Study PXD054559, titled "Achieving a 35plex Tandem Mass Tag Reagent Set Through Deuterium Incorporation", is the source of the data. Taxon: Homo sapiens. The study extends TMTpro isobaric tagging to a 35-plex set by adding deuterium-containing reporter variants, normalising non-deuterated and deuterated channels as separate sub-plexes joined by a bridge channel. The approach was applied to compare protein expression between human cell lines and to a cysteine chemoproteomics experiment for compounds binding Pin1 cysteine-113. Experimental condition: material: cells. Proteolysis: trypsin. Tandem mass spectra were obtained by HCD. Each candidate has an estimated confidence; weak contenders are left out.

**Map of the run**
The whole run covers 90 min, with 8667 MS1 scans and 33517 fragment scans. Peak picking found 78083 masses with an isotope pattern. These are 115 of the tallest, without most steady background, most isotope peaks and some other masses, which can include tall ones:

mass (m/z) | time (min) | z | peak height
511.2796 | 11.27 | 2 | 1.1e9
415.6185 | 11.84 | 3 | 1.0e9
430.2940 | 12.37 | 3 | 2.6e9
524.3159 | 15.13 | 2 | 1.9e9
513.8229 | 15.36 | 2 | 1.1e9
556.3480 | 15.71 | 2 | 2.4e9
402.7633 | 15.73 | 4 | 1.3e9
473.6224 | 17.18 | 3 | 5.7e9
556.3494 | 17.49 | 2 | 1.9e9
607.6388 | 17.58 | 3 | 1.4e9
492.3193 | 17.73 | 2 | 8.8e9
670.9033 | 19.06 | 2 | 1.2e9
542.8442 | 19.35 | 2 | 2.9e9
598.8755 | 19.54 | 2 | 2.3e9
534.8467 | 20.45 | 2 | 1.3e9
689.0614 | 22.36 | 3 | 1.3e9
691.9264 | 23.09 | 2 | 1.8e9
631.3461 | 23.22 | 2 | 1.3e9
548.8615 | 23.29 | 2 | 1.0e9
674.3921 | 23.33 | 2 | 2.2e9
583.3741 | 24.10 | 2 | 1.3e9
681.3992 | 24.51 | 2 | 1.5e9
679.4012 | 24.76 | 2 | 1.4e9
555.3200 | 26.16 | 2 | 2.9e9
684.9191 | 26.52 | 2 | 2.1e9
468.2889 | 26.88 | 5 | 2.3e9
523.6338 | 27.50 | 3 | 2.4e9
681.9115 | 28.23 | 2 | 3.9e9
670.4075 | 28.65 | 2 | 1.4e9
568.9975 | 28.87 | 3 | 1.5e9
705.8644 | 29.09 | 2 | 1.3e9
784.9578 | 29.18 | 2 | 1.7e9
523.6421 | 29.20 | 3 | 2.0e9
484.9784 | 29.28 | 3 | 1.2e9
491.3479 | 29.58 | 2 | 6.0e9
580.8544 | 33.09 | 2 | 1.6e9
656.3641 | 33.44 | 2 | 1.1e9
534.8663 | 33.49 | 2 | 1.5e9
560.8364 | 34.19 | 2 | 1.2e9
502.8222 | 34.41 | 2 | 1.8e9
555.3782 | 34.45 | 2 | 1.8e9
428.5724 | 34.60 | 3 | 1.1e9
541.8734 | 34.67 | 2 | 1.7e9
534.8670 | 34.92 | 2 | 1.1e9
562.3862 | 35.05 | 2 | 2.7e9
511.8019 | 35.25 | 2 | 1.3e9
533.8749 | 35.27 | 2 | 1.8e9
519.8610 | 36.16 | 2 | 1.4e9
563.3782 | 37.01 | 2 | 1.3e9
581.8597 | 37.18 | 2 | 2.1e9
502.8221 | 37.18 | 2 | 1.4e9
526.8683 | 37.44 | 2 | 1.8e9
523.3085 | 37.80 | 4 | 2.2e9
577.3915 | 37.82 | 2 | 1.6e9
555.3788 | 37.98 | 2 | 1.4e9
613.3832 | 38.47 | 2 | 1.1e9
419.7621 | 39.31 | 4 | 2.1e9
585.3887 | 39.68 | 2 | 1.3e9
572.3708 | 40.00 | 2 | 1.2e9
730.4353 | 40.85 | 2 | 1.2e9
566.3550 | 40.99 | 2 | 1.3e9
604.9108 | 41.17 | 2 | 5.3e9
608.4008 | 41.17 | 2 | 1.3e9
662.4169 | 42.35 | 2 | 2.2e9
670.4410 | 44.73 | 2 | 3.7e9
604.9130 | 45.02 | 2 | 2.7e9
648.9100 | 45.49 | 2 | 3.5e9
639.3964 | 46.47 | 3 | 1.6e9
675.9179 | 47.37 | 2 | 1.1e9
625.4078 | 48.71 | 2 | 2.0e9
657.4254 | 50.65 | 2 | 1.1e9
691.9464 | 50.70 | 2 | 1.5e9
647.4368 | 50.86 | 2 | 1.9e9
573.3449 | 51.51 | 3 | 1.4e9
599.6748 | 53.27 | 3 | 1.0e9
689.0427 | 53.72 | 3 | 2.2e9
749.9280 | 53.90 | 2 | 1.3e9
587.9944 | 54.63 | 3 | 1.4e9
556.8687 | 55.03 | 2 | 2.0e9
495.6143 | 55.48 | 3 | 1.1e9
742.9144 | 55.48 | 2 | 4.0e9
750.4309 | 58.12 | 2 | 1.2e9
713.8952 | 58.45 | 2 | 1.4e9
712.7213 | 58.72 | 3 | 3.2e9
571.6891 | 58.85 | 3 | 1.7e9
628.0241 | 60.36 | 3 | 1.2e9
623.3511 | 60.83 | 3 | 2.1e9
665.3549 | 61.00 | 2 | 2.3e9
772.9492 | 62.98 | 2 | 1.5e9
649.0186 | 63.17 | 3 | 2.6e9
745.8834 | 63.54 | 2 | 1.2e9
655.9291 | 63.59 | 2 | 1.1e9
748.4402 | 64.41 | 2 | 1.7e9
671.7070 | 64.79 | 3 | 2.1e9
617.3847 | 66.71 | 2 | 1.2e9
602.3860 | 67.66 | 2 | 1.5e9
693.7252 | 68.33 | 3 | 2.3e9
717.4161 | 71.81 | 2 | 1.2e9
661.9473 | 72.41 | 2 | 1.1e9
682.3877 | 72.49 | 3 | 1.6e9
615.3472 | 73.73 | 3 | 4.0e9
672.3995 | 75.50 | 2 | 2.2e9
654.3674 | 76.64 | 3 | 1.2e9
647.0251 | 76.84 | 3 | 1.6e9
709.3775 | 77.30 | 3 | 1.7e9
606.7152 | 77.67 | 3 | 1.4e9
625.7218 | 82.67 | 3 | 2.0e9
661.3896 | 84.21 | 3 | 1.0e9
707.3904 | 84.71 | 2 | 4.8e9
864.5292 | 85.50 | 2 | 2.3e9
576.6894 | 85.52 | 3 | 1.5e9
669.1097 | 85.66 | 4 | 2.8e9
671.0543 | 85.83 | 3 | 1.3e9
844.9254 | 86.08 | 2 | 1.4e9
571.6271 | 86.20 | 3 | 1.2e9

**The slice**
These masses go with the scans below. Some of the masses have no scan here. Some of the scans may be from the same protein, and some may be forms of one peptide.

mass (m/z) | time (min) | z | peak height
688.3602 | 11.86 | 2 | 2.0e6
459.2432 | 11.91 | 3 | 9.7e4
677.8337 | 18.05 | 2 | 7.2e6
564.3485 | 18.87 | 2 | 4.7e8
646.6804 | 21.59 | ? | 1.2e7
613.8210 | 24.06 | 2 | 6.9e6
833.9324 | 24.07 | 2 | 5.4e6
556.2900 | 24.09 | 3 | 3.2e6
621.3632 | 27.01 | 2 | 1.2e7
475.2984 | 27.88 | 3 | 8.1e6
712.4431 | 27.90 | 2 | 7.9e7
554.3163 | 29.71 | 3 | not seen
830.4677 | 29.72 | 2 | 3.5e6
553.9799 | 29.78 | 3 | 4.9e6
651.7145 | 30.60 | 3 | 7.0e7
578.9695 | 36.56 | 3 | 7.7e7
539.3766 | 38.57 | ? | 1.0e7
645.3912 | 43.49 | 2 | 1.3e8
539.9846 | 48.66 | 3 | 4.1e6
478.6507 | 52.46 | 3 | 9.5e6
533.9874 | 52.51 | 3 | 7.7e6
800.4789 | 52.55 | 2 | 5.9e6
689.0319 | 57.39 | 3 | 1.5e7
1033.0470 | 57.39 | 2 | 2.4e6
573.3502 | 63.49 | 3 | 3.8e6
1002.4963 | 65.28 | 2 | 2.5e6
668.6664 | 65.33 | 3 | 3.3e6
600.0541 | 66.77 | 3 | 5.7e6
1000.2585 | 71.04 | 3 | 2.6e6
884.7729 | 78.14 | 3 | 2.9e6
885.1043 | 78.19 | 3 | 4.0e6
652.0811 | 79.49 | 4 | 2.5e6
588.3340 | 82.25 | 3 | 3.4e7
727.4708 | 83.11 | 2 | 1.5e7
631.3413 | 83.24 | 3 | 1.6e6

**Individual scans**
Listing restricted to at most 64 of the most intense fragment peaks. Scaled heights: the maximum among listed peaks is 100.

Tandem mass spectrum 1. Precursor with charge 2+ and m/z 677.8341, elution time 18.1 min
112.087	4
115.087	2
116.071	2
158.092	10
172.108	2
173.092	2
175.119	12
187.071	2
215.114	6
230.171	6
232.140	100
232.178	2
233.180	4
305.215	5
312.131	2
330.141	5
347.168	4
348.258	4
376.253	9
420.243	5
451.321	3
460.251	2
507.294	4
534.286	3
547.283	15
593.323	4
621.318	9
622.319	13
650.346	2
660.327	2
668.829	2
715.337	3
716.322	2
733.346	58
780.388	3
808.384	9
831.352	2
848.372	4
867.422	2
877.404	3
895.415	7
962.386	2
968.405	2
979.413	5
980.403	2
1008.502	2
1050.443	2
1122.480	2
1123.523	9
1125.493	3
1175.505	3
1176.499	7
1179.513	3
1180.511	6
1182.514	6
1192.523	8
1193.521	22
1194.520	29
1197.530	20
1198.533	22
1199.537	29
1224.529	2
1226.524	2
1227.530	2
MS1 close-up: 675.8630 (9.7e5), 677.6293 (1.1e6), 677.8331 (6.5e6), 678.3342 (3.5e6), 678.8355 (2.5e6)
Annotated peaks:
- 175.12: y1
- 232.14: y2
- 347.17: y3
- 460.25: y4
- 547.28: y5
- 733.35: y7
- 848.37: y8
- 979.41: y9
- 376.25: b1
- 507.29: b2
- 622.32: b3
- 808.38: b5
- 895.42: b6
- 1008.50: b7
- 1123.52: b8
- 158.09: y1-NH3
- 215.11: y2-NH3
- 330.14: y3-NH3
- 715.34: y7-H2O
- 716.32: y7-NH3
- 831.35: y8-NH3
- 962.39: y9-NH3
- 877.40: b6-H2O
- 348.26: a1
- 780.39: a5
- 867.42: a6
- 668.83: parent-H2O 2+
- 187.07: int(GE)
- 112.09: imm(R-NH3)
- 305.22: cleaved tag
Interpretation: (tmtpro)-AMN(deam)GESLDGR, near certain
From: RNA-binding protein 3 (RBM3, P98179)

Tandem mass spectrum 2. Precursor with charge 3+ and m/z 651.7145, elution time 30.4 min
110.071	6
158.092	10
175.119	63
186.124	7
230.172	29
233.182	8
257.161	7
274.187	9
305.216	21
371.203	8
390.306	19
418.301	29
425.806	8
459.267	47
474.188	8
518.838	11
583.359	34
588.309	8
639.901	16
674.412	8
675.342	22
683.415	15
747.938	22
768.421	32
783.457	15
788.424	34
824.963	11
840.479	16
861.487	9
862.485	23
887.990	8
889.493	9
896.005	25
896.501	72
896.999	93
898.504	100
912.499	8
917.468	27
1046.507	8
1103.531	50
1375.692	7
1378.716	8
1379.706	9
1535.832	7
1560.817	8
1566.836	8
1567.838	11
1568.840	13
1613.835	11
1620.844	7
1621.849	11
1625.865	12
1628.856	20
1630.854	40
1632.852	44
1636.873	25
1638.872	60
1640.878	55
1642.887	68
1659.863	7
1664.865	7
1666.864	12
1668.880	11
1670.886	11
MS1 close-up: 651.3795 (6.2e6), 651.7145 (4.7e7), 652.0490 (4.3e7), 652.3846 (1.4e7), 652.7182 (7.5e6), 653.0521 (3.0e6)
Annotated peaks:
- 175.12: y1
- 274.19: y2
- 459.27: y4
- 588.31: y5
- 675.34: y6
- 788.42: y7
- 917.47: y8
- 1046.51: y9
- 1103.53: y10
- 1535.83: y11
- 768.42: y11 2+
- 418.30: b1
- 425.81: b2 2+
- 518.84: b4 2+
- 583.36: b5 2+
- 639.90: b6 2+
- 683.42: b7 2+
- 747.94: b8 2+
- 783.46: b9 2+
- 840.48: b10 2+
- 158.09: y1-NH3
- 257.16: y2-NH3
- 371.20: y3-NH3
- 674.41: b7-H2O 2+
- 390.31: a1
- 305.22: cleaved tag
Interpretation: (tmtpro)-IK(tmtpro)GEELSEANVR, near certain
From: Dynactin subunit 1 (DCTN1, Q14203)

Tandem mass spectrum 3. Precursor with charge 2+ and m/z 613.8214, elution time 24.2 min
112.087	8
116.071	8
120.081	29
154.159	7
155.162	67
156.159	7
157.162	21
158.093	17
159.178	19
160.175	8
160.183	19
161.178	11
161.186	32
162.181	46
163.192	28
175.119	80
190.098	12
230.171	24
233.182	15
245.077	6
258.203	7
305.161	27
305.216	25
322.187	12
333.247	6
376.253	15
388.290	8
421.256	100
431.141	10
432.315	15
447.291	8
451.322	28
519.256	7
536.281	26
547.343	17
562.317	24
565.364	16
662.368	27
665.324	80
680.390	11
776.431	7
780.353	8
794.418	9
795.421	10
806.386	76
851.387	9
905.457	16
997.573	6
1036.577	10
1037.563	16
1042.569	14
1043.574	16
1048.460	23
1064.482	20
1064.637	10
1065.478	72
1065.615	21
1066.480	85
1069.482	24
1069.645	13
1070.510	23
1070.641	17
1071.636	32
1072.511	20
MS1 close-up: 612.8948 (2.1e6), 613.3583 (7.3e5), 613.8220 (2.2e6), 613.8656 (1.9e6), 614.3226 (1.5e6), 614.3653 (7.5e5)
Annotated peaks:
- 175.12: y1
- 322.19: y2
- 421.26: y3
- 536.28: y4
- 665.32: y5
- 780.35: y6
- 851.39: y7
- 376.25: b1
- 447.29: b2
- 562.32: b3
- 806.39: b5
- 905.46: b6
- 158.09: y1-NH3
- 305.16: y2-NH3
- 519.26: y4-NH3
- 431.14: int(ADED)
- 112.09: imm(R-NH3)
- 120.08: imm(F)
- 305.22: cleaved tag
Interpretation: (tmtpro)-AADEDVFR, near certain
From: Probable helicase senataxin (SETX, Q7Z333)

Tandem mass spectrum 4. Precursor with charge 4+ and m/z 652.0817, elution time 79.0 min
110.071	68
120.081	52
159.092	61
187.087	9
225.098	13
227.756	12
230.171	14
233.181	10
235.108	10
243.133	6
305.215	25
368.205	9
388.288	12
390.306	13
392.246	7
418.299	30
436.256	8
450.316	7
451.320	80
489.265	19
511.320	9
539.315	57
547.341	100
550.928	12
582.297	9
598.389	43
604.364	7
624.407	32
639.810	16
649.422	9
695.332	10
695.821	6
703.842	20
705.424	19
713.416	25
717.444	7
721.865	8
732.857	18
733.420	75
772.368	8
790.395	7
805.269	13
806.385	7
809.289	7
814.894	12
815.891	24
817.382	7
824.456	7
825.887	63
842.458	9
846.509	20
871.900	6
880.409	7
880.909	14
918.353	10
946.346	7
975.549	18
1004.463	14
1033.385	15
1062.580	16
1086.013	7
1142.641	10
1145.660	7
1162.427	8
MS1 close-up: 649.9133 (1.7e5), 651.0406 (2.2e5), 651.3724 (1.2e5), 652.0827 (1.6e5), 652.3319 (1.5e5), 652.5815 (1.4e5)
Annotated peaks: none made
Interpretation: unidentified

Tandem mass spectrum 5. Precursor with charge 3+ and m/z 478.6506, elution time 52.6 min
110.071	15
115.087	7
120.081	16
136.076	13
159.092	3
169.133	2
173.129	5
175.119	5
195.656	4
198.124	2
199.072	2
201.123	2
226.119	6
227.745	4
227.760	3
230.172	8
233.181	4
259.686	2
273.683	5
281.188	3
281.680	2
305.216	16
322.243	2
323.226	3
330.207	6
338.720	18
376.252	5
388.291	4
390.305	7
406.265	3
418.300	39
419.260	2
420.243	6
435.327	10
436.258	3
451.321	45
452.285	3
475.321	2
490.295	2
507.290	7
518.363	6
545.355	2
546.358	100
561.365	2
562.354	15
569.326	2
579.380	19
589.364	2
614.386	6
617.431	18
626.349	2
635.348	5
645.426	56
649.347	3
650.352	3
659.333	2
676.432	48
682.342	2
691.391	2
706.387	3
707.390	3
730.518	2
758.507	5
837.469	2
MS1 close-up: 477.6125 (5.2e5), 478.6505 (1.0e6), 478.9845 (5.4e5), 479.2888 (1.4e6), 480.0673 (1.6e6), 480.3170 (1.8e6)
Annotated peaks:
- 451.32: y1
- 579.38: y2
- 676.43: y3
- 338.72: y3 2+
- 418.30: b1
- 546.36: b2
- 645.43: b3
- 758.51: b4
- 562.35: y2-NH3
- 281.68: y2-NH3 2+
- 330.21: y3-NH3 2+
- 390.31: a1
- 518.36: a2
- 617.43: a3
- 730.52: a4
- 198.12: int(PQ-CO)
- 226.12: int(PQ)
- 305.22: cleaved tag
Interpretation: (tmtpro)-LQVLPQK(tmtpro), near certain
From: A-kinase anchor protein 9 (AKAP9, Q99996)

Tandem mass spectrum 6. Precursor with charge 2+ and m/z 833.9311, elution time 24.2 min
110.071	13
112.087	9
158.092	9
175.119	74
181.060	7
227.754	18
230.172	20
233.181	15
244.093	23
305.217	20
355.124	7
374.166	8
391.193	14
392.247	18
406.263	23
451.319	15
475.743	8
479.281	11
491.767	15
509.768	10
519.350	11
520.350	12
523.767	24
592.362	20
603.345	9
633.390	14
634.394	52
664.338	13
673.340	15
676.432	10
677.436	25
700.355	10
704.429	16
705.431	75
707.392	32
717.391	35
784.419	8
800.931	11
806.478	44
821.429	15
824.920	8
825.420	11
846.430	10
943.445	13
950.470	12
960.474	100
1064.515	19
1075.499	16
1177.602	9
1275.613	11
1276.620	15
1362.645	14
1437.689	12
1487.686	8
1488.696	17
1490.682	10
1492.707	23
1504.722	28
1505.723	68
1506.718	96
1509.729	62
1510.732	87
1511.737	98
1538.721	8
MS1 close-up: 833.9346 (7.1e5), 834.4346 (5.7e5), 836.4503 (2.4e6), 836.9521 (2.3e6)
Annotated peaks:
- 175.12: y1
- 391.19: y3
- 603.35: y5
- 717.39: y6
- 846.43: y7
- 960.47: y8
- 1075.50: y9
- 1275.61: y11
- 392.25: b1
- 479.28: b2
- 592.36: b3
- 707.39: b4
- 821.43: b5
- 950.47: b6
- 1064.52: b7
- 1177.60: b8
- 158.09: y1-NH3
- 374.17: y3-NH3
- 700.36: y6-NH3
- 943.45: y8-NH3
- 824.92: parent-H2O 2+
- 825.42: parent-NH3 2+
- 112.09: imm(R-NH3)
- 305.22: cleaved tag
- 1276.62: y11 isotope
Interpretation: (tmtpro)-SSIDNENLVSER, near certain
From: A-kinase anchor protein 9 (AKAP9, Q99996)

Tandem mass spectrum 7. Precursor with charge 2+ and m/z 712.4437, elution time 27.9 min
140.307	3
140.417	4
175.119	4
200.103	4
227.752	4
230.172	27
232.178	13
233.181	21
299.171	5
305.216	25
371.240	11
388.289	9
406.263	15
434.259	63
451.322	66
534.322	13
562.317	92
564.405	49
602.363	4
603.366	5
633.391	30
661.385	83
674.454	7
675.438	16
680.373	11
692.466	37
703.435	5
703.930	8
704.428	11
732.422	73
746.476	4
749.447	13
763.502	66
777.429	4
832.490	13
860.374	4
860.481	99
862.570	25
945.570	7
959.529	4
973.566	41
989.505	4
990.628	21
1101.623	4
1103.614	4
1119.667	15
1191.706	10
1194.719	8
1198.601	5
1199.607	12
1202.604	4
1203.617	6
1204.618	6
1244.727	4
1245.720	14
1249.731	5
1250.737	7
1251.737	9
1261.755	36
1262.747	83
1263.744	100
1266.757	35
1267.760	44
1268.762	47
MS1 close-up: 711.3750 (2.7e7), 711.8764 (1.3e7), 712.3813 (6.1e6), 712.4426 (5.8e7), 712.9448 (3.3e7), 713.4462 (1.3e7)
Annotated peaks:
- 451.32: y1
- 564.41: y2
- 692.47: y3
- 763.50: y4
- 862.57: y5
- 990.63: y6
- 434.26: b1
- 562.32: b2
- 661.39: b3
- 732.42: b4
- 860.48: b5
- 973.57: b6
- 674.45: y3-H2O
- 675.44: y3-NH3
- 746.48: y4-NH3
- 406.26: a1
- 534.32: a2
- 633.39: a3
- 704.43: a4
- 832.49: a5
- 945.57: a6
- 703.44: parent-H2O 2+
- 703.93: parent-NH3 2+
- 200.10: int(AQ)
- 299.17: int(QVA)
- 305.22: cleaved tag
Interpretation: (tmtpro)-EQVAQLK(tmtpro), near certain
From: Dynactin subunit 1 (DCTN1, Q14203) (or a close relative)

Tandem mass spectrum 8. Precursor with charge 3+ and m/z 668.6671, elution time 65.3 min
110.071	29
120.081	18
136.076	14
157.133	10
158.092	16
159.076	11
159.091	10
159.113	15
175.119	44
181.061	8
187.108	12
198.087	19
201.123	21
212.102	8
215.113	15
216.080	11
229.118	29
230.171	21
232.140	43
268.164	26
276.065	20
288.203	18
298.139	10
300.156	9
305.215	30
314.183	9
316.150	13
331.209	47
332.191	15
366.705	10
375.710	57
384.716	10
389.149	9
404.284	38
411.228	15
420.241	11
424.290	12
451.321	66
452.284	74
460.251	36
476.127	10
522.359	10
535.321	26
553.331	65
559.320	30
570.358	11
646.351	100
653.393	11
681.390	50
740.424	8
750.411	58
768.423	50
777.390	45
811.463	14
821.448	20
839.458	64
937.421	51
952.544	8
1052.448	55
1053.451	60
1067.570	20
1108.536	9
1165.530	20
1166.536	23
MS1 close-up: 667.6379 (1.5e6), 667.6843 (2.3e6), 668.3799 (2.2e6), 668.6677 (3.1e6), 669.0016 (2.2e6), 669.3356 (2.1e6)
Annotated peaks:
- 175.12: y1
- 232.14: y2
- 331.21: y3
- 460.25: y4
- 559.32: y5
- 646.35: y6
- 777.39: y7
- 937.42: y8
- 1052.45: y9
- 1165.53: y10
- 452.28: b1
- 553.33: b2
- 681.39: b3
- 768.42: b4
- 839.46: b5
- 952.54: b6
- 1067.57: b7
- 158.09: y1-NH3
- 215.11: y2-NH3
- 314.18: y3-NH3
- 535.32: b2-H2O
- 750.41: b4-H2O
- 821.45: b5-H2O
- 424.29: a1
- 653.39: a3
- 740.42: a4
- 811.46: a5
- 159.08: int(SA)
- 159.11: int(SV-CO)
- 187.11: int(SV)
- 201.12: int(LD-CO)
- 229.12: int(LD)
- 276.07: int(DC(cam))
- 298.14: int(SVE-H2O)
- 300.16: int(ALD)
- 316.15: int(SVE)
- 389.15: int(LDC(cam))
- 120.08: imm(F)
- 305.22: cleaved tag
- 1053.45: y9 isotope
- 1166.54: y10 isotope
Interpretation: (tmtpro)-FTQSALDC(cam)MSVEVGR, near certain
From: Dynactin subunit 1 (DCTN1, Q14203)

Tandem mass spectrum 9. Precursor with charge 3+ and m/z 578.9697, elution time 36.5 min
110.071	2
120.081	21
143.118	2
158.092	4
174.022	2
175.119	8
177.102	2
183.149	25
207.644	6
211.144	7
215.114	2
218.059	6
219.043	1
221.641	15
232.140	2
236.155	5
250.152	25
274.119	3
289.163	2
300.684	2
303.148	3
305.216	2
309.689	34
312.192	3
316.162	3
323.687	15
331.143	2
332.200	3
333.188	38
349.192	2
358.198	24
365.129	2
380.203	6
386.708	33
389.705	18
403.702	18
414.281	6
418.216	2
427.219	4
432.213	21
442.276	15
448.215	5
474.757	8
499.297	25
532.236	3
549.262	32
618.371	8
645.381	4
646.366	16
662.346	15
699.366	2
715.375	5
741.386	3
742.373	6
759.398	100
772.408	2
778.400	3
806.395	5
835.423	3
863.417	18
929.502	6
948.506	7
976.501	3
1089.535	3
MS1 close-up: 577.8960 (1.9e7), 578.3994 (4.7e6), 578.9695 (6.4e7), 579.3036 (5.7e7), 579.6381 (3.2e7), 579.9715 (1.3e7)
Annotated peaks:
- 175.12: y1
- 232.14: y2
- 333.19: y3
- 448.22: y4
- 549.26: y5
- 662.35: y6
- 759.40: y7
- 380.20: y7 2+
- 929.50: y9
- 1089.54: y10
- 442.28: b1
- 221.64: b1 2+
- 499.30: b2
- 250.15: b2 2+
- 646.37: b3
- 323.69: b3 2+
- 806.40: b4
- 403.70: b4 2+
- 863.42: b5
- 432.21: b5 2+
- 976.50: b6
- 158.09: y1-NH3
- 215.11: y2-NH3
- 316.16: y3-NH3
- 532.24: y5-NH3
- 741.39: y7-H2O
- 742.37: y7-NH3
- 414.28: a1
- 618.37: a3
- 778.40: a4
- 835.42: a5
- 948.51: a6
- 183.15: int(IP-CO)
- 211.14: int(IP)
- 218.06: int(C(cam)G)
- 312.19: int(PIT)
- 331.14: int(C(cam)GI)
- 365.13: int(GFC(cam))
- 427.22: int(PITD)
- 110.07: imm(H)
- 120.08: imm(F)
- 305.22: cleaved tag
Interpretation: (tmtpro)-HGFC(cam)GIPITDTGR, near certain
From: Inosine-5'-monophosphate dehydrogenase 2 (IMPDH2, P12268)

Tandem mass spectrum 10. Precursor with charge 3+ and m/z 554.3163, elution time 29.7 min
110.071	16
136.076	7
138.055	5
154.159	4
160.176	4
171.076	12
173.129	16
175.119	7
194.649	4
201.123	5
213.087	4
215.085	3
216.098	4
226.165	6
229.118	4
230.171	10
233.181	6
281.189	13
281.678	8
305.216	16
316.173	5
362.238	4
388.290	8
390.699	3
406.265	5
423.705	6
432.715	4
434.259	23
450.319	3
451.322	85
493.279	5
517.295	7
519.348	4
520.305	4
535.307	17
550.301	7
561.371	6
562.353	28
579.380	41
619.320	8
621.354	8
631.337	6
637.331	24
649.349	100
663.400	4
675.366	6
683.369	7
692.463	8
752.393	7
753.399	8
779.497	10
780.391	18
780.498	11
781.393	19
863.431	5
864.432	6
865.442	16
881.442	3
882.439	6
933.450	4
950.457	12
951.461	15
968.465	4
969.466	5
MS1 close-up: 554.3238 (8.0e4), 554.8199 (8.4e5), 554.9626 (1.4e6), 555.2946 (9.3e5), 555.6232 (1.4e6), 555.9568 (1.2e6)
Annotated peaks:
- 451.32: y1
- 226.17: y1 2+
- 579.38: y2
- 692.46: y3
- 779.50: y4
- 434.26: b1
- 535.31: b2
- 649.35: b3
- 780.39: b4
- 881.44: b5
- 968.47: b6
- 561.37: y2-H2O
- 562.35: y2-NH3
- 281.68: y2-NH3 2+
- 517.30: b2-H2O
- 631.34: b3-H2O
- 863.43: b5-H2O
- 950.46: b6-H2O
- 406.27: a1
- 621.35: a3
- 752.39: a4
- 173.13: int(SL-CO)
- 201.12: int(SL)
- 216.10: int(TN)
- 305.22: cleaved tag
- 753.40: a4 isotope
- 780.50: y4 isotope
- 781.39: b4 isotope
- 864.43: b5-H2O isotope
- 882.44: b5 isotope
- 951.46: b6-H2O isotope
- 969.47: b6 isotope
Interpretation: (tmtpro)-ETNMTSLQK(tmtpro) at M+1, near certain
From: A-kinase anchor protein 9 (AKAP9, Q99996)

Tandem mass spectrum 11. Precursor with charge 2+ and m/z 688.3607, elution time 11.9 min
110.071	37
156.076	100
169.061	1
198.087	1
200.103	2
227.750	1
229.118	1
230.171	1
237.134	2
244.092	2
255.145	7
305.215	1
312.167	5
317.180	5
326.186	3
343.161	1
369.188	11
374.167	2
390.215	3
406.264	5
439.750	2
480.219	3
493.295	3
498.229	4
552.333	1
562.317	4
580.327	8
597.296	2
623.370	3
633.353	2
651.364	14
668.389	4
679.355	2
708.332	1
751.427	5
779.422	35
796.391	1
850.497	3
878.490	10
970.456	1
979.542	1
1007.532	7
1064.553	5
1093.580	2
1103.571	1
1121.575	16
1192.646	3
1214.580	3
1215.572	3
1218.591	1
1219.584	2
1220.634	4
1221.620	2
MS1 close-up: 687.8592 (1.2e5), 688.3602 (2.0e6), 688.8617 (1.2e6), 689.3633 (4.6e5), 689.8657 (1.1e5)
Annotated peaks:
- 156.08: y1
- 255.15: y2
- 312.17: y3
- 369.19: y4
- 498.23: y5
- 597.30: y6
- 796.39: y8
- 970.46: y10
- 406.26: b1
- 493.30: b2
- 580.33: b3
- 651.36: b4
- 779.42: b5
- 878.49: b6
- 1007.53: b7
- 1064.55: b8
- 1121.58: b9
- 1220.63: b10
- 237.13: y2-H2O
- 480.22: y5-H2O
- 708.33: y7-NH3
- 562.32: b3-H2O
- 633.35: b4-H2O
- 1103.57: b9-H2O
- 552.33: a3
- 623.37: a4
- 751.43: a5
- 850.50: a6
- 979.54: a7
- 1093.58: a9
- 1192.65: a10
- 679.36: parent-H2O 2+
- 200.10: int(AQ)
- 229.12: int(VE)
- 244.09: int(EGG)
- 343.16: int(VEGG)
- 374.17: int(SSAQ)
- 110.07: imm(H)
- 305.22: cleaved tag
Interpretation: (tmtpro)-TSSAQVEGGVH, near certain
From: Inosine-5'-monophosphate dehydrogenase 2 (IMPDH2, P12268)

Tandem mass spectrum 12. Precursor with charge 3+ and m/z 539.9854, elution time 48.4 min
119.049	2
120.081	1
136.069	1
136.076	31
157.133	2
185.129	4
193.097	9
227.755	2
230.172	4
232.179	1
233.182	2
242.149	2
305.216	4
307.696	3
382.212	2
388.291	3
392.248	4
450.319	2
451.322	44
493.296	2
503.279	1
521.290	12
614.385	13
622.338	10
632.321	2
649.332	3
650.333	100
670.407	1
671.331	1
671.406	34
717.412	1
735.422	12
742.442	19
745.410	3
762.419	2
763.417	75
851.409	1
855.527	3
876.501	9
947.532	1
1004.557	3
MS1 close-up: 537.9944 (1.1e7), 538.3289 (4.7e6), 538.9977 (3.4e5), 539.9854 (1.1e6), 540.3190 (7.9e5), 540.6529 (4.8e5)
Annotated peaks:
- 451.32: y1
- 614.39: y2
- 307.70: y2 2+
- 671.41: y3
- 742.44: y4
- 855.53: y5
- 392.25: b1
- 521.29: b2
- 650.33: b3
- 763.42: b4
- 876.50: b5
- 947.53: b6
- 1004.56: b7
- 503.28: b2-H2O
- 632.32: b3-H2O
- 745.41: b4-H2O
- 493.30: a2
- 622.34: a3
- 735.42: a4
- 157.13: int(LA-CO)
- 185.13: int(LA)
- 242.15: int(LAG)
- 136.08: imm(Y)
- 305.22: cleaved tag
Interpretation: (tmtpro)-SEEILAGYK(tmtpro), near certain
From: Asparagine--tRNA ligase, cytoplasmic (NARS1, O43776)

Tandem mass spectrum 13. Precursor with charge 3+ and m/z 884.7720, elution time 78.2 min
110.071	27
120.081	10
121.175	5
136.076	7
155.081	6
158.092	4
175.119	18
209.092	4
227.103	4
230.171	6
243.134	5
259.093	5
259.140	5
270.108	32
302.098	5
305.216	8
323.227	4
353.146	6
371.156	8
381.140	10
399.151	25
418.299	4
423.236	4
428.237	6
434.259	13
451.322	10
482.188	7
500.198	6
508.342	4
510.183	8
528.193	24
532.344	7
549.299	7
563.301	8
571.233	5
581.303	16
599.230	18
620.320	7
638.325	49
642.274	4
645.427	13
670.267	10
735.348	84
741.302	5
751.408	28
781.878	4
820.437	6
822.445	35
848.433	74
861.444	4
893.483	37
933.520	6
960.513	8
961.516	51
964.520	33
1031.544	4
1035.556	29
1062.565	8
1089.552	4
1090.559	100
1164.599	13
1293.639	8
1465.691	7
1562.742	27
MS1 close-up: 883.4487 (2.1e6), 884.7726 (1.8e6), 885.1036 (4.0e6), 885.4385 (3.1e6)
Annotated peaks:
- 175.12: y1
- 423.24: y3
- 581.30: y5
- 638.33: y6
- 751.41: y7
- 822.45: y8
- 893.48: y9
- 964.52: y10
- 1035.56: y11
- 1164.60: y12
- 1293.64: y13
- 1465.69: y15
- 1562.74: y16
- 781.88: y16 2+
- 434.26: b1
- 563.30: b2
- 620.32: b3
- 735.35: b4
- 848.43: b5
- 961.52: b6
- 1090.56: b7
- 158.09: y1-NH3
- 259.14: y2-NH3
- 820.44: a5
- 933.52: a6
- 1062.57: a7
- 155.08: int(PG)
- 209.09: int(EP-H2O)
- 227.10: int(EP)
- 243.13: int(LE)
- 259.09: int(EE)
- 270.11: int(PGD)
- 302.10: int(EGD)
- 399.15: int(EPGD)
- 528.19: int(PGDEE)
- 599.23: int(PGDEEA)
- 120.08: imm(F)
- 305.22: cleaved tag
Interpretation: (tmtpro)-EEGDLLEPGDEEAAAALGGTFTR, near certain
From: Ankyrin repeat domain-containing protein 13C (ANKRD13C, Q8N6S4)

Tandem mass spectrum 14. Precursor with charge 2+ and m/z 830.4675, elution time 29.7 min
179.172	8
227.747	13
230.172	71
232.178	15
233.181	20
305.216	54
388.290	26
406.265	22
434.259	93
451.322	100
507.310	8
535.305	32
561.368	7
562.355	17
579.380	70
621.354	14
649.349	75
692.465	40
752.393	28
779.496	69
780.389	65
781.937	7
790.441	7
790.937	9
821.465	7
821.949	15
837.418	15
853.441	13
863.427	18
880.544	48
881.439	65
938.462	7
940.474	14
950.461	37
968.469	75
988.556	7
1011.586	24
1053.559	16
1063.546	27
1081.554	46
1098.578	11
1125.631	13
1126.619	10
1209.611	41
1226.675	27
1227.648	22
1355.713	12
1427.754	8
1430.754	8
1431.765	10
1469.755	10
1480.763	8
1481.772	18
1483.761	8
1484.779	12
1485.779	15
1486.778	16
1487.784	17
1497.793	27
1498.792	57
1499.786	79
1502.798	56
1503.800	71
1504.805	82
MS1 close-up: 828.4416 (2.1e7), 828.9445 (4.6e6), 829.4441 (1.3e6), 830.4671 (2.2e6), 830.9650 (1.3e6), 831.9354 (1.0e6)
Annotated peaks:
- 451.32: y1
- 579.38: y2
- 692.47: y3
- 779.50: y4
- 880.54: y5
- 1011.59: y6
- 1125.63: y7
- 1226.68: y8
- 434.26: b1
- 535.31: b2
- 649.35: b3
- 780.39: b4
- 881.44: b5
- 968.47: b6
- 1081.55: b7
- 1209.61: b8
- 561.37: y2-H2O
- 562.36: y2-NH3
- 863.43: b5-H2O
- 950.46: b6-H2O
- 1063.55: b7-H2O
- 406.27: a1
- 507.31: a2
- 621.35: a3
- 752.39: a4
- 853.44: a5
- 940.47: a6
- 1053.56: a7
- 821.47: parent-H2O 2+
- 821.95: parent-NH3 2+
- 305.22: cleaved tag
Interpretation: (tmtpro)-ETNMTSLQK(tmtpro), near certain
From: A-kinase anchor protein 9 (AKAP9, Q99996)

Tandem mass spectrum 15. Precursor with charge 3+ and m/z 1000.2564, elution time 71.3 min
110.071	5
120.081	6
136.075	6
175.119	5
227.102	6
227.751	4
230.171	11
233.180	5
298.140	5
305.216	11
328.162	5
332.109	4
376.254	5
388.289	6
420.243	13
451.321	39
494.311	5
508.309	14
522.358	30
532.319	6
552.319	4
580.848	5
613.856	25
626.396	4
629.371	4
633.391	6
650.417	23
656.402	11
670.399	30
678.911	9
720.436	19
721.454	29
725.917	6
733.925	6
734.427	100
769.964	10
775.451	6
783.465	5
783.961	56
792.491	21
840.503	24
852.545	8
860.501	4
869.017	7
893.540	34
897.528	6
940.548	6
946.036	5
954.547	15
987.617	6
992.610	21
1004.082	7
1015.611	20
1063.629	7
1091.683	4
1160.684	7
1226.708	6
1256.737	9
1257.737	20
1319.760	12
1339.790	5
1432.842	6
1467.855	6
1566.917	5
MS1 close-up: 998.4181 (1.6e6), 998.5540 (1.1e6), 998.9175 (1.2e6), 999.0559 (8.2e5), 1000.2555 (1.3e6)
Annotated peaks:
- 451.32: y1
- 522.36: y2
- 650.42: y3
- 721.45: y4
- 792.49: y5
- 893.54: y6
- 992.61: y7
- 1091.68: y8
- 1319.76: y11
- 1432.84: y12
- 420.24: b1
- 852.55: b2
- 1015.61: b3
- 508.31: b3 2+
- 1226.71: b5
- 613.86: b5 2+
- 1339.79: b6
- 670.40: b6 2+
- 1467.86: b7
- 734.43: b7 2+
- 1566.92: b8
- 783.96: b8 2+
- 840.50: b9 2+
- 869.02: b10 2+
- 897.53: b11 2+
- 954.55: b12 2+
- 1004.08: b13 2+
- 633.39: y3-NH3
- 725.92: b7-NH3 2+
- 860.50: b10-NH3 2+
- 946.04: b12-NH3 2+
- 987.62: a3
- 328.16: int(GGNV)
- 552.32: int(PNLQV)
- 136.08: imm(Y)
- 305.22: cleaved tag
Interpretation: (tmtpro)-DK(tmtpro)YPNLQVIGGNVVTAAQAK(tmtpro), near certain
From: Inosine-5'-monophosphate dehydrogenase 2 (IMPDH2, P12268)

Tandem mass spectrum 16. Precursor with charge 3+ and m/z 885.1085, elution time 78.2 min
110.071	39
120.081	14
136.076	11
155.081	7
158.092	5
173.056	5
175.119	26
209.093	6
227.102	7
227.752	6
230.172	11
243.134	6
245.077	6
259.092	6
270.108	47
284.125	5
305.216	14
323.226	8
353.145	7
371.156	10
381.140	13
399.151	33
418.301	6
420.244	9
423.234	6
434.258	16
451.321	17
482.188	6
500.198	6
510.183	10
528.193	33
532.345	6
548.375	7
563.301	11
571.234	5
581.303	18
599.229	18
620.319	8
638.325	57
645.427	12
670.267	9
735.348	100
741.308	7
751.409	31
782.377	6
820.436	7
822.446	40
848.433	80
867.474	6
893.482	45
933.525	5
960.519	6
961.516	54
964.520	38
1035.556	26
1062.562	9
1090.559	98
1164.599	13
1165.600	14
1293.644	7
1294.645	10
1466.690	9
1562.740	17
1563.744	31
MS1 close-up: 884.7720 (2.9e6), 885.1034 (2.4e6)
Annotated peaks:
- 175.12: y1
- 423.23: y3
- 581.30: y5
- 638.33: y6
- 751.41: y7
- 822.45: y8
- 893.48: y9
- 964.52: y10
- 1035.56: y11
- 1164.60: y12
- 1293.64: y13
- 1562.74: y16
- 434.26: b1
- 563.30: b2
- 620.32: b3
- 735.35: b4
- 848.43: b5
- 961.52: b6
- 1090.56: b7
- 158.09: y1-NH3
- 820.44: a5
- 933.53: a6
- 1062.56: a7
- 155.08: int(PG)
- 173.06: int(GD)
- 209.09: int(EP-H2O)
- 227.10: int(EP)
- 243.13: int(LE)
- 245.08: int(DE)
- 259.09: int(EE)
- 270.11: int(PGD)
- 284.13: int(EPG)
- 399.15: int(EPGD)
- 528.19: int(PGDEE)
- 599.23: int(PGDEEA)
- 120.08: imm(F)
- 305.22: cleaved tag
- 1165.60: y12 isotope
- 1294.65: y13 isotope
- 1563.74: y16 isotope
Interpretation: (tmtpro)-EEGDLLEPGDEEAAAALGGTFTR at M+1, near certain
From: Ankyrin repeat domain-containing protein 13C (ANKRD13C, Q8N6S4)

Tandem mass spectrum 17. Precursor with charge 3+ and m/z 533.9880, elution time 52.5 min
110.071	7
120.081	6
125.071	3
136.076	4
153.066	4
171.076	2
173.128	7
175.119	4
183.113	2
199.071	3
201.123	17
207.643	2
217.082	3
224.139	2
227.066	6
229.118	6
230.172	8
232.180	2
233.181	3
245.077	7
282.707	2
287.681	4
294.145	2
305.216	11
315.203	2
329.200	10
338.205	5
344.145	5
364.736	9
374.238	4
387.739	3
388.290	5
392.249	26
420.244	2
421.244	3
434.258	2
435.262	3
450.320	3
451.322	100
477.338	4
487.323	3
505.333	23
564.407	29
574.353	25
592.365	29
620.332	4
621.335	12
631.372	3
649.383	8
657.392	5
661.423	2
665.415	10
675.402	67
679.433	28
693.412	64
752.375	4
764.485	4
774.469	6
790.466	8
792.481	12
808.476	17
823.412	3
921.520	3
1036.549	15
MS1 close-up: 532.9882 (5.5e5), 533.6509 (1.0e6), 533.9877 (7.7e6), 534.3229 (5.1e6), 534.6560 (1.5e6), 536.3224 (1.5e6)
Annotated peaks:
- 451.32: y1
- 564.41: y2
- 282.71: y2 2+
- 679.43: y3
- 808.48: y4
- 392.25: b1
- 505.33: b2
- 592.37: b3
- 693.41: b4
- 792.48: b5
- 921.52: b6
- 1036.55: b7
- 661.42: y3-H2O
- 790.47: y4-H2O
- 487.32: b2-H2O
- 574.35: b3-H2O
- 675.40: b4-H2O
- 774.47: b5-H2O
- 477.34: a2
- 665.42: a4
- 764.49: a5
- 173.13: int(LS-CO)
- 183.11: int(LS-H2O)
- 201.12: int(LS)
- 217.08: int(ED-CO)
- 227.07: int(ED-H2O)
- 229.12: int(VE)
- 245.08: int(ED)
- 344.15: int(VED)
- 305.22: cleaved tag
Interpretation: (tmtpro)-SLSTVEDLK(tmtpro), near certain
From: A-kinase anchor protein 9 (AKAP9, Q99996)

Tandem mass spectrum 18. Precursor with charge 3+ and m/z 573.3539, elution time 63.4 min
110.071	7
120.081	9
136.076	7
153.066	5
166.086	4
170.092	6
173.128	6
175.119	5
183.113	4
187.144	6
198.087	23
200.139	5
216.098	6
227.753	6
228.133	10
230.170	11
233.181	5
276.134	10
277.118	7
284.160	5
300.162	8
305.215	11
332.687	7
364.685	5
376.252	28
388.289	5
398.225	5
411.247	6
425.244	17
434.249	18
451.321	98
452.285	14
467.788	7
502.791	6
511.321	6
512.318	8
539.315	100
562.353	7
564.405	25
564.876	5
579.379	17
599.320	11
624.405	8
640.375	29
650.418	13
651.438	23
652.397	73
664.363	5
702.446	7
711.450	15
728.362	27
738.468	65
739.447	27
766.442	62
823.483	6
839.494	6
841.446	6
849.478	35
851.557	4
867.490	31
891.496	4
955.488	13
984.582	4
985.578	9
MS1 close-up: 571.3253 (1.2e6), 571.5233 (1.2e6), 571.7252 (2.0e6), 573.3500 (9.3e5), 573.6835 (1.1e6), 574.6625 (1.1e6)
Annotated peaks:
- 451.32: y1
- 564.41: y2
- 651.44: y3
- 738.47: y4
- 851.56: y5
- 376.25: b1
- 539.32: b2
- 652.40: b3
- 766.44: b4
- 867.49: b5
- 849.48: b5-H2O
- 511.32: a2
- 624.41: a3
- 839.49: a5
- 198.09: int(NT-H2O)
- 200.14: int(IN-CO)
- 216.10: int(NT)
- 228.13: int(IN)
- 136.08: imm(Y)
- 305.22: cleaved tag
Interpretation: (tmtpro)-AYINTISSLK(tmtpro), very likely
From: A-kinase anchor protein 9 (AKAP9, Q99996)

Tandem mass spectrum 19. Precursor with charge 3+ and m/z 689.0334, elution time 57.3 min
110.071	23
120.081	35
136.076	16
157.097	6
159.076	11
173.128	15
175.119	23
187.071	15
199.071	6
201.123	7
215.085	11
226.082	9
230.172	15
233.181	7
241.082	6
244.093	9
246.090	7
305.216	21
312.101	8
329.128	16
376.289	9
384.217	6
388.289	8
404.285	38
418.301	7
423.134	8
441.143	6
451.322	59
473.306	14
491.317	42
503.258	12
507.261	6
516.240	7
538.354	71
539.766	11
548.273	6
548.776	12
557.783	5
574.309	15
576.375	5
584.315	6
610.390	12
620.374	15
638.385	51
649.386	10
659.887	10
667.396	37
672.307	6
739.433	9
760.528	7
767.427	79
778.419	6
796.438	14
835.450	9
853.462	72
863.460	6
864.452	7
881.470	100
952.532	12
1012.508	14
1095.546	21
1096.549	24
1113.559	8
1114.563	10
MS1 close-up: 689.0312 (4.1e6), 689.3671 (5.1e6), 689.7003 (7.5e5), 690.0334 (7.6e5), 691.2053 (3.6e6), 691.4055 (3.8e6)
Annotated peaks:
- 451.32: y1
- 538.35: y2
- 667.40: y3
- 796.44: y4
- 853.46: y5
- 952.53: y6
- 404.29: b1
- 491.32: b2
- 638.39: b3
- 767.43: b4
- 881.47: b5
- 1012.51: b6
- 1113.56: b7
- 649.39: y3-H2O
- 835.45: y5-H2O
- 473.31: b2-H2O
- 620.37: b3-H2O
- 863.46: b5-H2O
- 864.45: b5-NH3
- 1095.55: b7-H2O
- 376.29: a1
- 610.39: a3
- 739.43: a4
- 157.10: int(VG)
- 159.08: int(GE-CO)
- 173.13: int(TV-CO)
- 187.07: int(GE)
- 201.12: int(TV)
- 226.08: int(EN-H2O)
- 244.09: int(EN)
- 246.09: int(NM)
- 120.08: imm(F)
- 305.22: cleaved tag
- 1096.55: b7-H2O isotope
- 1114.56: b7 isotope
Interpretation: (tmtpro)-VSFENMTVGEESK(tmtpro), near certain
From: A-kinase anchor protein 9 (AKAP9, Q99996)

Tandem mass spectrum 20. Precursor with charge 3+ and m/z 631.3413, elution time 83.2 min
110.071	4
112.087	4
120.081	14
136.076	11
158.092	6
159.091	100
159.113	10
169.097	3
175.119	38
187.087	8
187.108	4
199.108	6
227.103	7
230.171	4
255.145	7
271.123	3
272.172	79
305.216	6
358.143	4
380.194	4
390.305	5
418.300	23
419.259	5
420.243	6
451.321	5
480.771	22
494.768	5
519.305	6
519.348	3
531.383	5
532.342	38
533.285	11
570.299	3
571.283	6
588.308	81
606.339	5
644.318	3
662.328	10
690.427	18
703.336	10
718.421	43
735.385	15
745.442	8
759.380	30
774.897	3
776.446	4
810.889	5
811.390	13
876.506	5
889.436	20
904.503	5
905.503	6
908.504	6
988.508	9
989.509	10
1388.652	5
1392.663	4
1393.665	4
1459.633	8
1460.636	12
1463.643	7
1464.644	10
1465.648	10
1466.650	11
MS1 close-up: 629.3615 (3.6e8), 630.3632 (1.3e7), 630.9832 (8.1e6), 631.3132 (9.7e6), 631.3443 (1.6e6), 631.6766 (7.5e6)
Annotated peaks:
- 175.12: y1
- 588.31: y5
- 703.34: y6
- 889.44: y8
- 988.51: y9
- 418.30: b1
- 532.34: b2
- 718.42: b3
- 904.50: b4
- 158.09: y1-NH3
- 570.30: y5-H2O
- 571.28: y5-NH3
- 390.31: a1
- 690.43: a3
- 876.51: a4
- 159.11: int(VS-CO)
- 169.10: int(VS-H2O)
- 187.11: int(VS)
- 199.11: int(PT)
- 112.09: imm(R-NH3)
- 159.09: imm(W)
- 305.22: cleaved tag
- 989.51: y9 isotope
Interpretation: (tmtpro)-LNWWVSVDPTSQR, near certain
From: OTU domain-containing protein 7B (OTUD7B, Q6GQQ9)

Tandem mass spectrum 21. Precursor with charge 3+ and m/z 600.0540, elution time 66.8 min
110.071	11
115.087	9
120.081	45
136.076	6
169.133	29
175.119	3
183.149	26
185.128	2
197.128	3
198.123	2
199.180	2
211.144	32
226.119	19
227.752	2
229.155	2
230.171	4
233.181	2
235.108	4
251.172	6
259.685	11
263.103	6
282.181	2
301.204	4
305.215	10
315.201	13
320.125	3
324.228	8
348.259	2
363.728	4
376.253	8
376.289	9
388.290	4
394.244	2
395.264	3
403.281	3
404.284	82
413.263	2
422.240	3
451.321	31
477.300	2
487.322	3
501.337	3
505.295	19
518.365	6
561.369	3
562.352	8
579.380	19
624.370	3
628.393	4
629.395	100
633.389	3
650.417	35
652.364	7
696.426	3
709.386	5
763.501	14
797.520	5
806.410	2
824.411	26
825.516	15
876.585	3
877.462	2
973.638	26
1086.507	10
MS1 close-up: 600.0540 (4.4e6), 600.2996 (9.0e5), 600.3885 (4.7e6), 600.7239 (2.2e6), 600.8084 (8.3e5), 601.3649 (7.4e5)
Annotated peaks:
- 451.32: y1
- 579.38: y2
- 650.42: y3
- 763.50: y4
- 876.59: y5
- 973.64: y6
- 487.32: y6 2+
- 404.28: b1
- 501.34: b2
- 629.40: b3
- 825.52: b5
- 561.37: y2-H2O
- 562.35: y2-NH3
- 633.39: y3-NH3
- 376.29: a1
- 797.52: a5
- 169.13: int(PV-CO)
- 183.15: int(PL-CO)
- 185.13: int(IA)
- 197.13: int(PV)
- 198.12: int(PQ-CO)
- 211.14: int(PL)
- 226.12: int(PQ)
- 324.23: int(PLI)
- 395.26: int(PLIA)
- 422.24: int(PQPV)
- 305.22: cleaved tag
Interpretation: (tmtpro)-VPQPVPLIAQK(tmtpro), near certain
From: Probable helicase senataxin (SETX, Q7Z333)

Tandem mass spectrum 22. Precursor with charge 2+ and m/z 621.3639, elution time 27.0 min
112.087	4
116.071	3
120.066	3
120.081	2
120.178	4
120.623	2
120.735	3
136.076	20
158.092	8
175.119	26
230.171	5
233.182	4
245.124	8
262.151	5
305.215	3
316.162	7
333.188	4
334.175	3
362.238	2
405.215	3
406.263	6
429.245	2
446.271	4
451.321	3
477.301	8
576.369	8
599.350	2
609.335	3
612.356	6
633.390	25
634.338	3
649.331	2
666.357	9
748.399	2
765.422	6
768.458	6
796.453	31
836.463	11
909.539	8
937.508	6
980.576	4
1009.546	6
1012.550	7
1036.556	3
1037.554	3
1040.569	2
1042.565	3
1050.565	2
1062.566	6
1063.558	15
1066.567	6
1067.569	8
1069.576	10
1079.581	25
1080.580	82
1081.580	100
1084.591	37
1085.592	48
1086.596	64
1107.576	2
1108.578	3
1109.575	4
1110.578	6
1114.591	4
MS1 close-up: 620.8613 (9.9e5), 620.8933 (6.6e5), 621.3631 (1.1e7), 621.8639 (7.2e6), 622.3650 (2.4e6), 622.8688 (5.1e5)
Annotated peaks:
- 175.12: y1
- 262.15: y2
- 333.19: y3
- 446.27: y4
- 609.34: y5
- 666.36: y6
- 765.42: y7
- 836.46: y8
- 406.26: b1
- 477.30: b2
- 576.37: b3
- 633.39: b4
- 796.45: b5
- 909.54: b6
- 980.58: b7
- 158.09: y1-NH3
- 245.12: y2-NH3
- 316.16: y3-NH3
- 429.25: y4-NH3
- 649.33: y6-NH3
- 748.40: y7-NH3
- 768.46: a5
- 612.36: parent-H2O 2+
- 334.18: int(GYL)
- 405.22: int(GYLA)
- 112.09: imm(R-NH3)
- 136.08: imm(Y)
- 305.22: cleaved tag
Interpretation: (tmtpro)-TAVGYLASR, near certain
From: Guanine nucleotide-binding protein-like 1 (GNL1, P36915)

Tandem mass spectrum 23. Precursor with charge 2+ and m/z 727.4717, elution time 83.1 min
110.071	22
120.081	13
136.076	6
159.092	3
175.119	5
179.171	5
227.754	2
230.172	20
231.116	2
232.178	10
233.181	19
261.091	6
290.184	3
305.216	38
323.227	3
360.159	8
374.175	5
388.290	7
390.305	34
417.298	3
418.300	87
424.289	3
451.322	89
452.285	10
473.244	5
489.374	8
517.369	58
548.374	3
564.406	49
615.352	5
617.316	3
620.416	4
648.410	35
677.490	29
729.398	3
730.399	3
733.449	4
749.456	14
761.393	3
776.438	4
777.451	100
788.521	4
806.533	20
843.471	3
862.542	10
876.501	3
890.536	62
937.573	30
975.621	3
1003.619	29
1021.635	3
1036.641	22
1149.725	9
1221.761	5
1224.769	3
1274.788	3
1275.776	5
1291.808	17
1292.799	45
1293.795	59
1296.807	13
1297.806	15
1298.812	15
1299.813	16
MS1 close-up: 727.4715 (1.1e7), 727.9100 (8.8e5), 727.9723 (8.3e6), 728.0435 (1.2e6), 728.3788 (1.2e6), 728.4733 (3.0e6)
Annotated peaks:
- 451.32: y1
- 564.41: y2
- 677.49: y3
- 806.53: y4
- 937.57: y5
- 1036.64: y6
- 418.30: b1
- 517.37: b2
- 648.41: b3
- 777.45: b4
- 890.54: b5
- 1003.62: b6
- 788.52: y4-H2O
- 390.31: a1
- 489.37: a2
- 620.42: a3
- 749.46: a4
- 862.54: a5
- 975.62: a6
- 231.12: int(VM)
- 261.09: int(ME)
- 360.16: int(VME)
- 374.18: int(MEI)
- 473.24: int(VMEI)
- 305.22: cleaved tag
Interpretation: (tmtpro)-LVMEIIK(tmtpro), near certain
From: Probable helicase senataxin (SETX, Q7Z333)

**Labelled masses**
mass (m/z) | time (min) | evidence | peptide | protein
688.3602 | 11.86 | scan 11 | (tmtpro)-TSSAQVEGGVH | IMPDH2
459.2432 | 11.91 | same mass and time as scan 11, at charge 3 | (tmtpro)-TSSAQVEGGVH | IMPDH2
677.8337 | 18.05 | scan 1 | (tmtpro)-AMN(deam)GESLDGR | RBM3
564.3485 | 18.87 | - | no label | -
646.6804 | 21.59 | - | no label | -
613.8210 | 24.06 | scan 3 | (tmtpro)-AADEDVFR | SETX
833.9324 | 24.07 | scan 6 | (tmtpro)-SSIDNENLVSER | AKAP9
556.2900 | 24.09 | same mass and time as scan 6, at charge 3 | (tmtpro)-SSIDNENLVSER | AKAP9
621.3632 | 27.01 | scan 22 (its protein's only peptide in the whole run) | (tmtpro)-TAVGYLASR | GNL1 (rests on one peptide)
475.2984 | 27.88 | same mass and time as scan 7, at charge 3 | (tmtpro)-EQVAQLK(tmtpro) | DCTN1 (or a close relative)
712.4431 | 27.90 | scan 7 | (tmtpro)-EQVAQLK(tmtpro) | DCTN1 (or a close relative)
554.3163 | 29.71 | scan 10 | (tmtpro)-ETNMTSLQK(tmtpro) at M+1 | AKAP9
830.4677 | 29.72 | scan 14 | (tmtpro)-ETNMTSLQK(tmtpro) | AKAP9
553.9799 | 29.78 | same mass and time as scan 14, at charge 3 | (tmtpro)-ETNMTSLQK(tmtpro) | AKAP9
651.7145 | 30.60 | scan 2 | (tmtpro)-IK(tmtpro)GEELSEANVR | DCTN1
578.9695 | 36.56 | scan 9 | (tmtpro)-HGFC(cam)GIPITDTGR | IMPDH2
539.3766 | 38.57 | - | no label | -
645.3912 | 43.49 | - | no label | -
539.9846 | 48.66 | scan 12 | (tmtpro)-SEEILAGYK(tmtpro) | NARS1
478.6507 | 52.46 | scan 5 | (tmtpro)-LQVLPQK(tmtpro) | AKAP9
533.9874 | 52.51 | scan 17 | (tmtpro)-SLSTVEDLK(tmtpro) | AKAP9
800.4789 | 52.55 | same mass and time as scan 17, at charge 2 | (tmtpro)-SLSTVEDLK(tmtpro) | AKAP9
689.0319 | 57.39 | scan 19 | (tmtpro)-VSFENMTVGEESK(tmtpro) | AKAP9
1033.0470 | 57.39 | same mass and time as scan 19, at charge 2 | (tmtpro)-VSFENMTVGEESK(tmtpro) | AKAP9
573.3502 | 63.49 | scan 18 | (tmtpro)-AYINTISSLK(tmtpro) | AKAP9
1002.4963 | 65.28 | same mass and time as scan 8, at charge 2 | (tmtpro)-FTQSALDC(cam)MSVEVGR | DCTN1
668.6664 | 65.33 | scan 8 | (tmtpro)-FTQSALDC(cam)MSVEVGR | DCTN1
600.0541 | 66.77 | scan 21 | (tmtpro)-VPQPVPLIAQK(tmtpro) | SETX
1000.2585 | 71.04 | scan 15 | (tmtpro)-DK(tmtpro)YPNLQVIGGNVVTAAQAK(tmtpro) | IMPDH2
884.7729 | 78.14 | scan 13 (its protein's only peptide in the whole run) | (tmtpro)-EEGDLLEPGDEEAAAALGGTFTR | ANKRD13C (rests on one peptide)
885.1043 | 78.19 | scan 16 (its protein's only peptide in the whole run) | (tmtpro)-EEGDLLEPGDEEAAAALGGTFTR at M+1 | ANKRD13C (rests on one peptide)
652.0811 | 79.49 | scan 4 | no label | -
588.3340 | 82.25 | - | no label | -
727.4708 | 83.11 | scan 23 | (tmtpro)-LVMEIIK(tmtpro) | SETX
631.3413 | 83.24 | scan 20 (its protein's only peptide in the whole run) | (tmtpro)-LNWWVSVDPTSQR | OTUD7B (rests on one peptide)

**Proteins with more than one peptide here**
- Scans 2, 7 and 8: 3 peptides of Dynactin subunit 1 (DCTN1, Q14203). These scans cover residues 752-766, 961-972 and 1187-1193 of its 1278 residues. 1 of the peptides could also come from a close relative.
- Scans 3, 21 and 23: 3 peptides of Probable helicase senataxin (SETX, Q7Z333). These scans cover residues 1573-1580, 1637-1647 and 2322-2328 of its 2677 residues.
- Scans 5, 6, 10, 14, 17, 18 and 19: 6 peptides of A-kinase anchor protein 9 (AKAP9, Q99996). These scans cover residues 564-572, 1054-1066, 1641-1652, 2723-2731, 2986-2995 and 3526-3532 of its 3907 residues.
- Scans 9, 11 and 15: 3 peptides of Inosine-5'-monophosphate dehydrogenase 2 (IMPDH2, P12268). These scans cover residues 137-149, 292-311 and 494-504 of its 514 residues.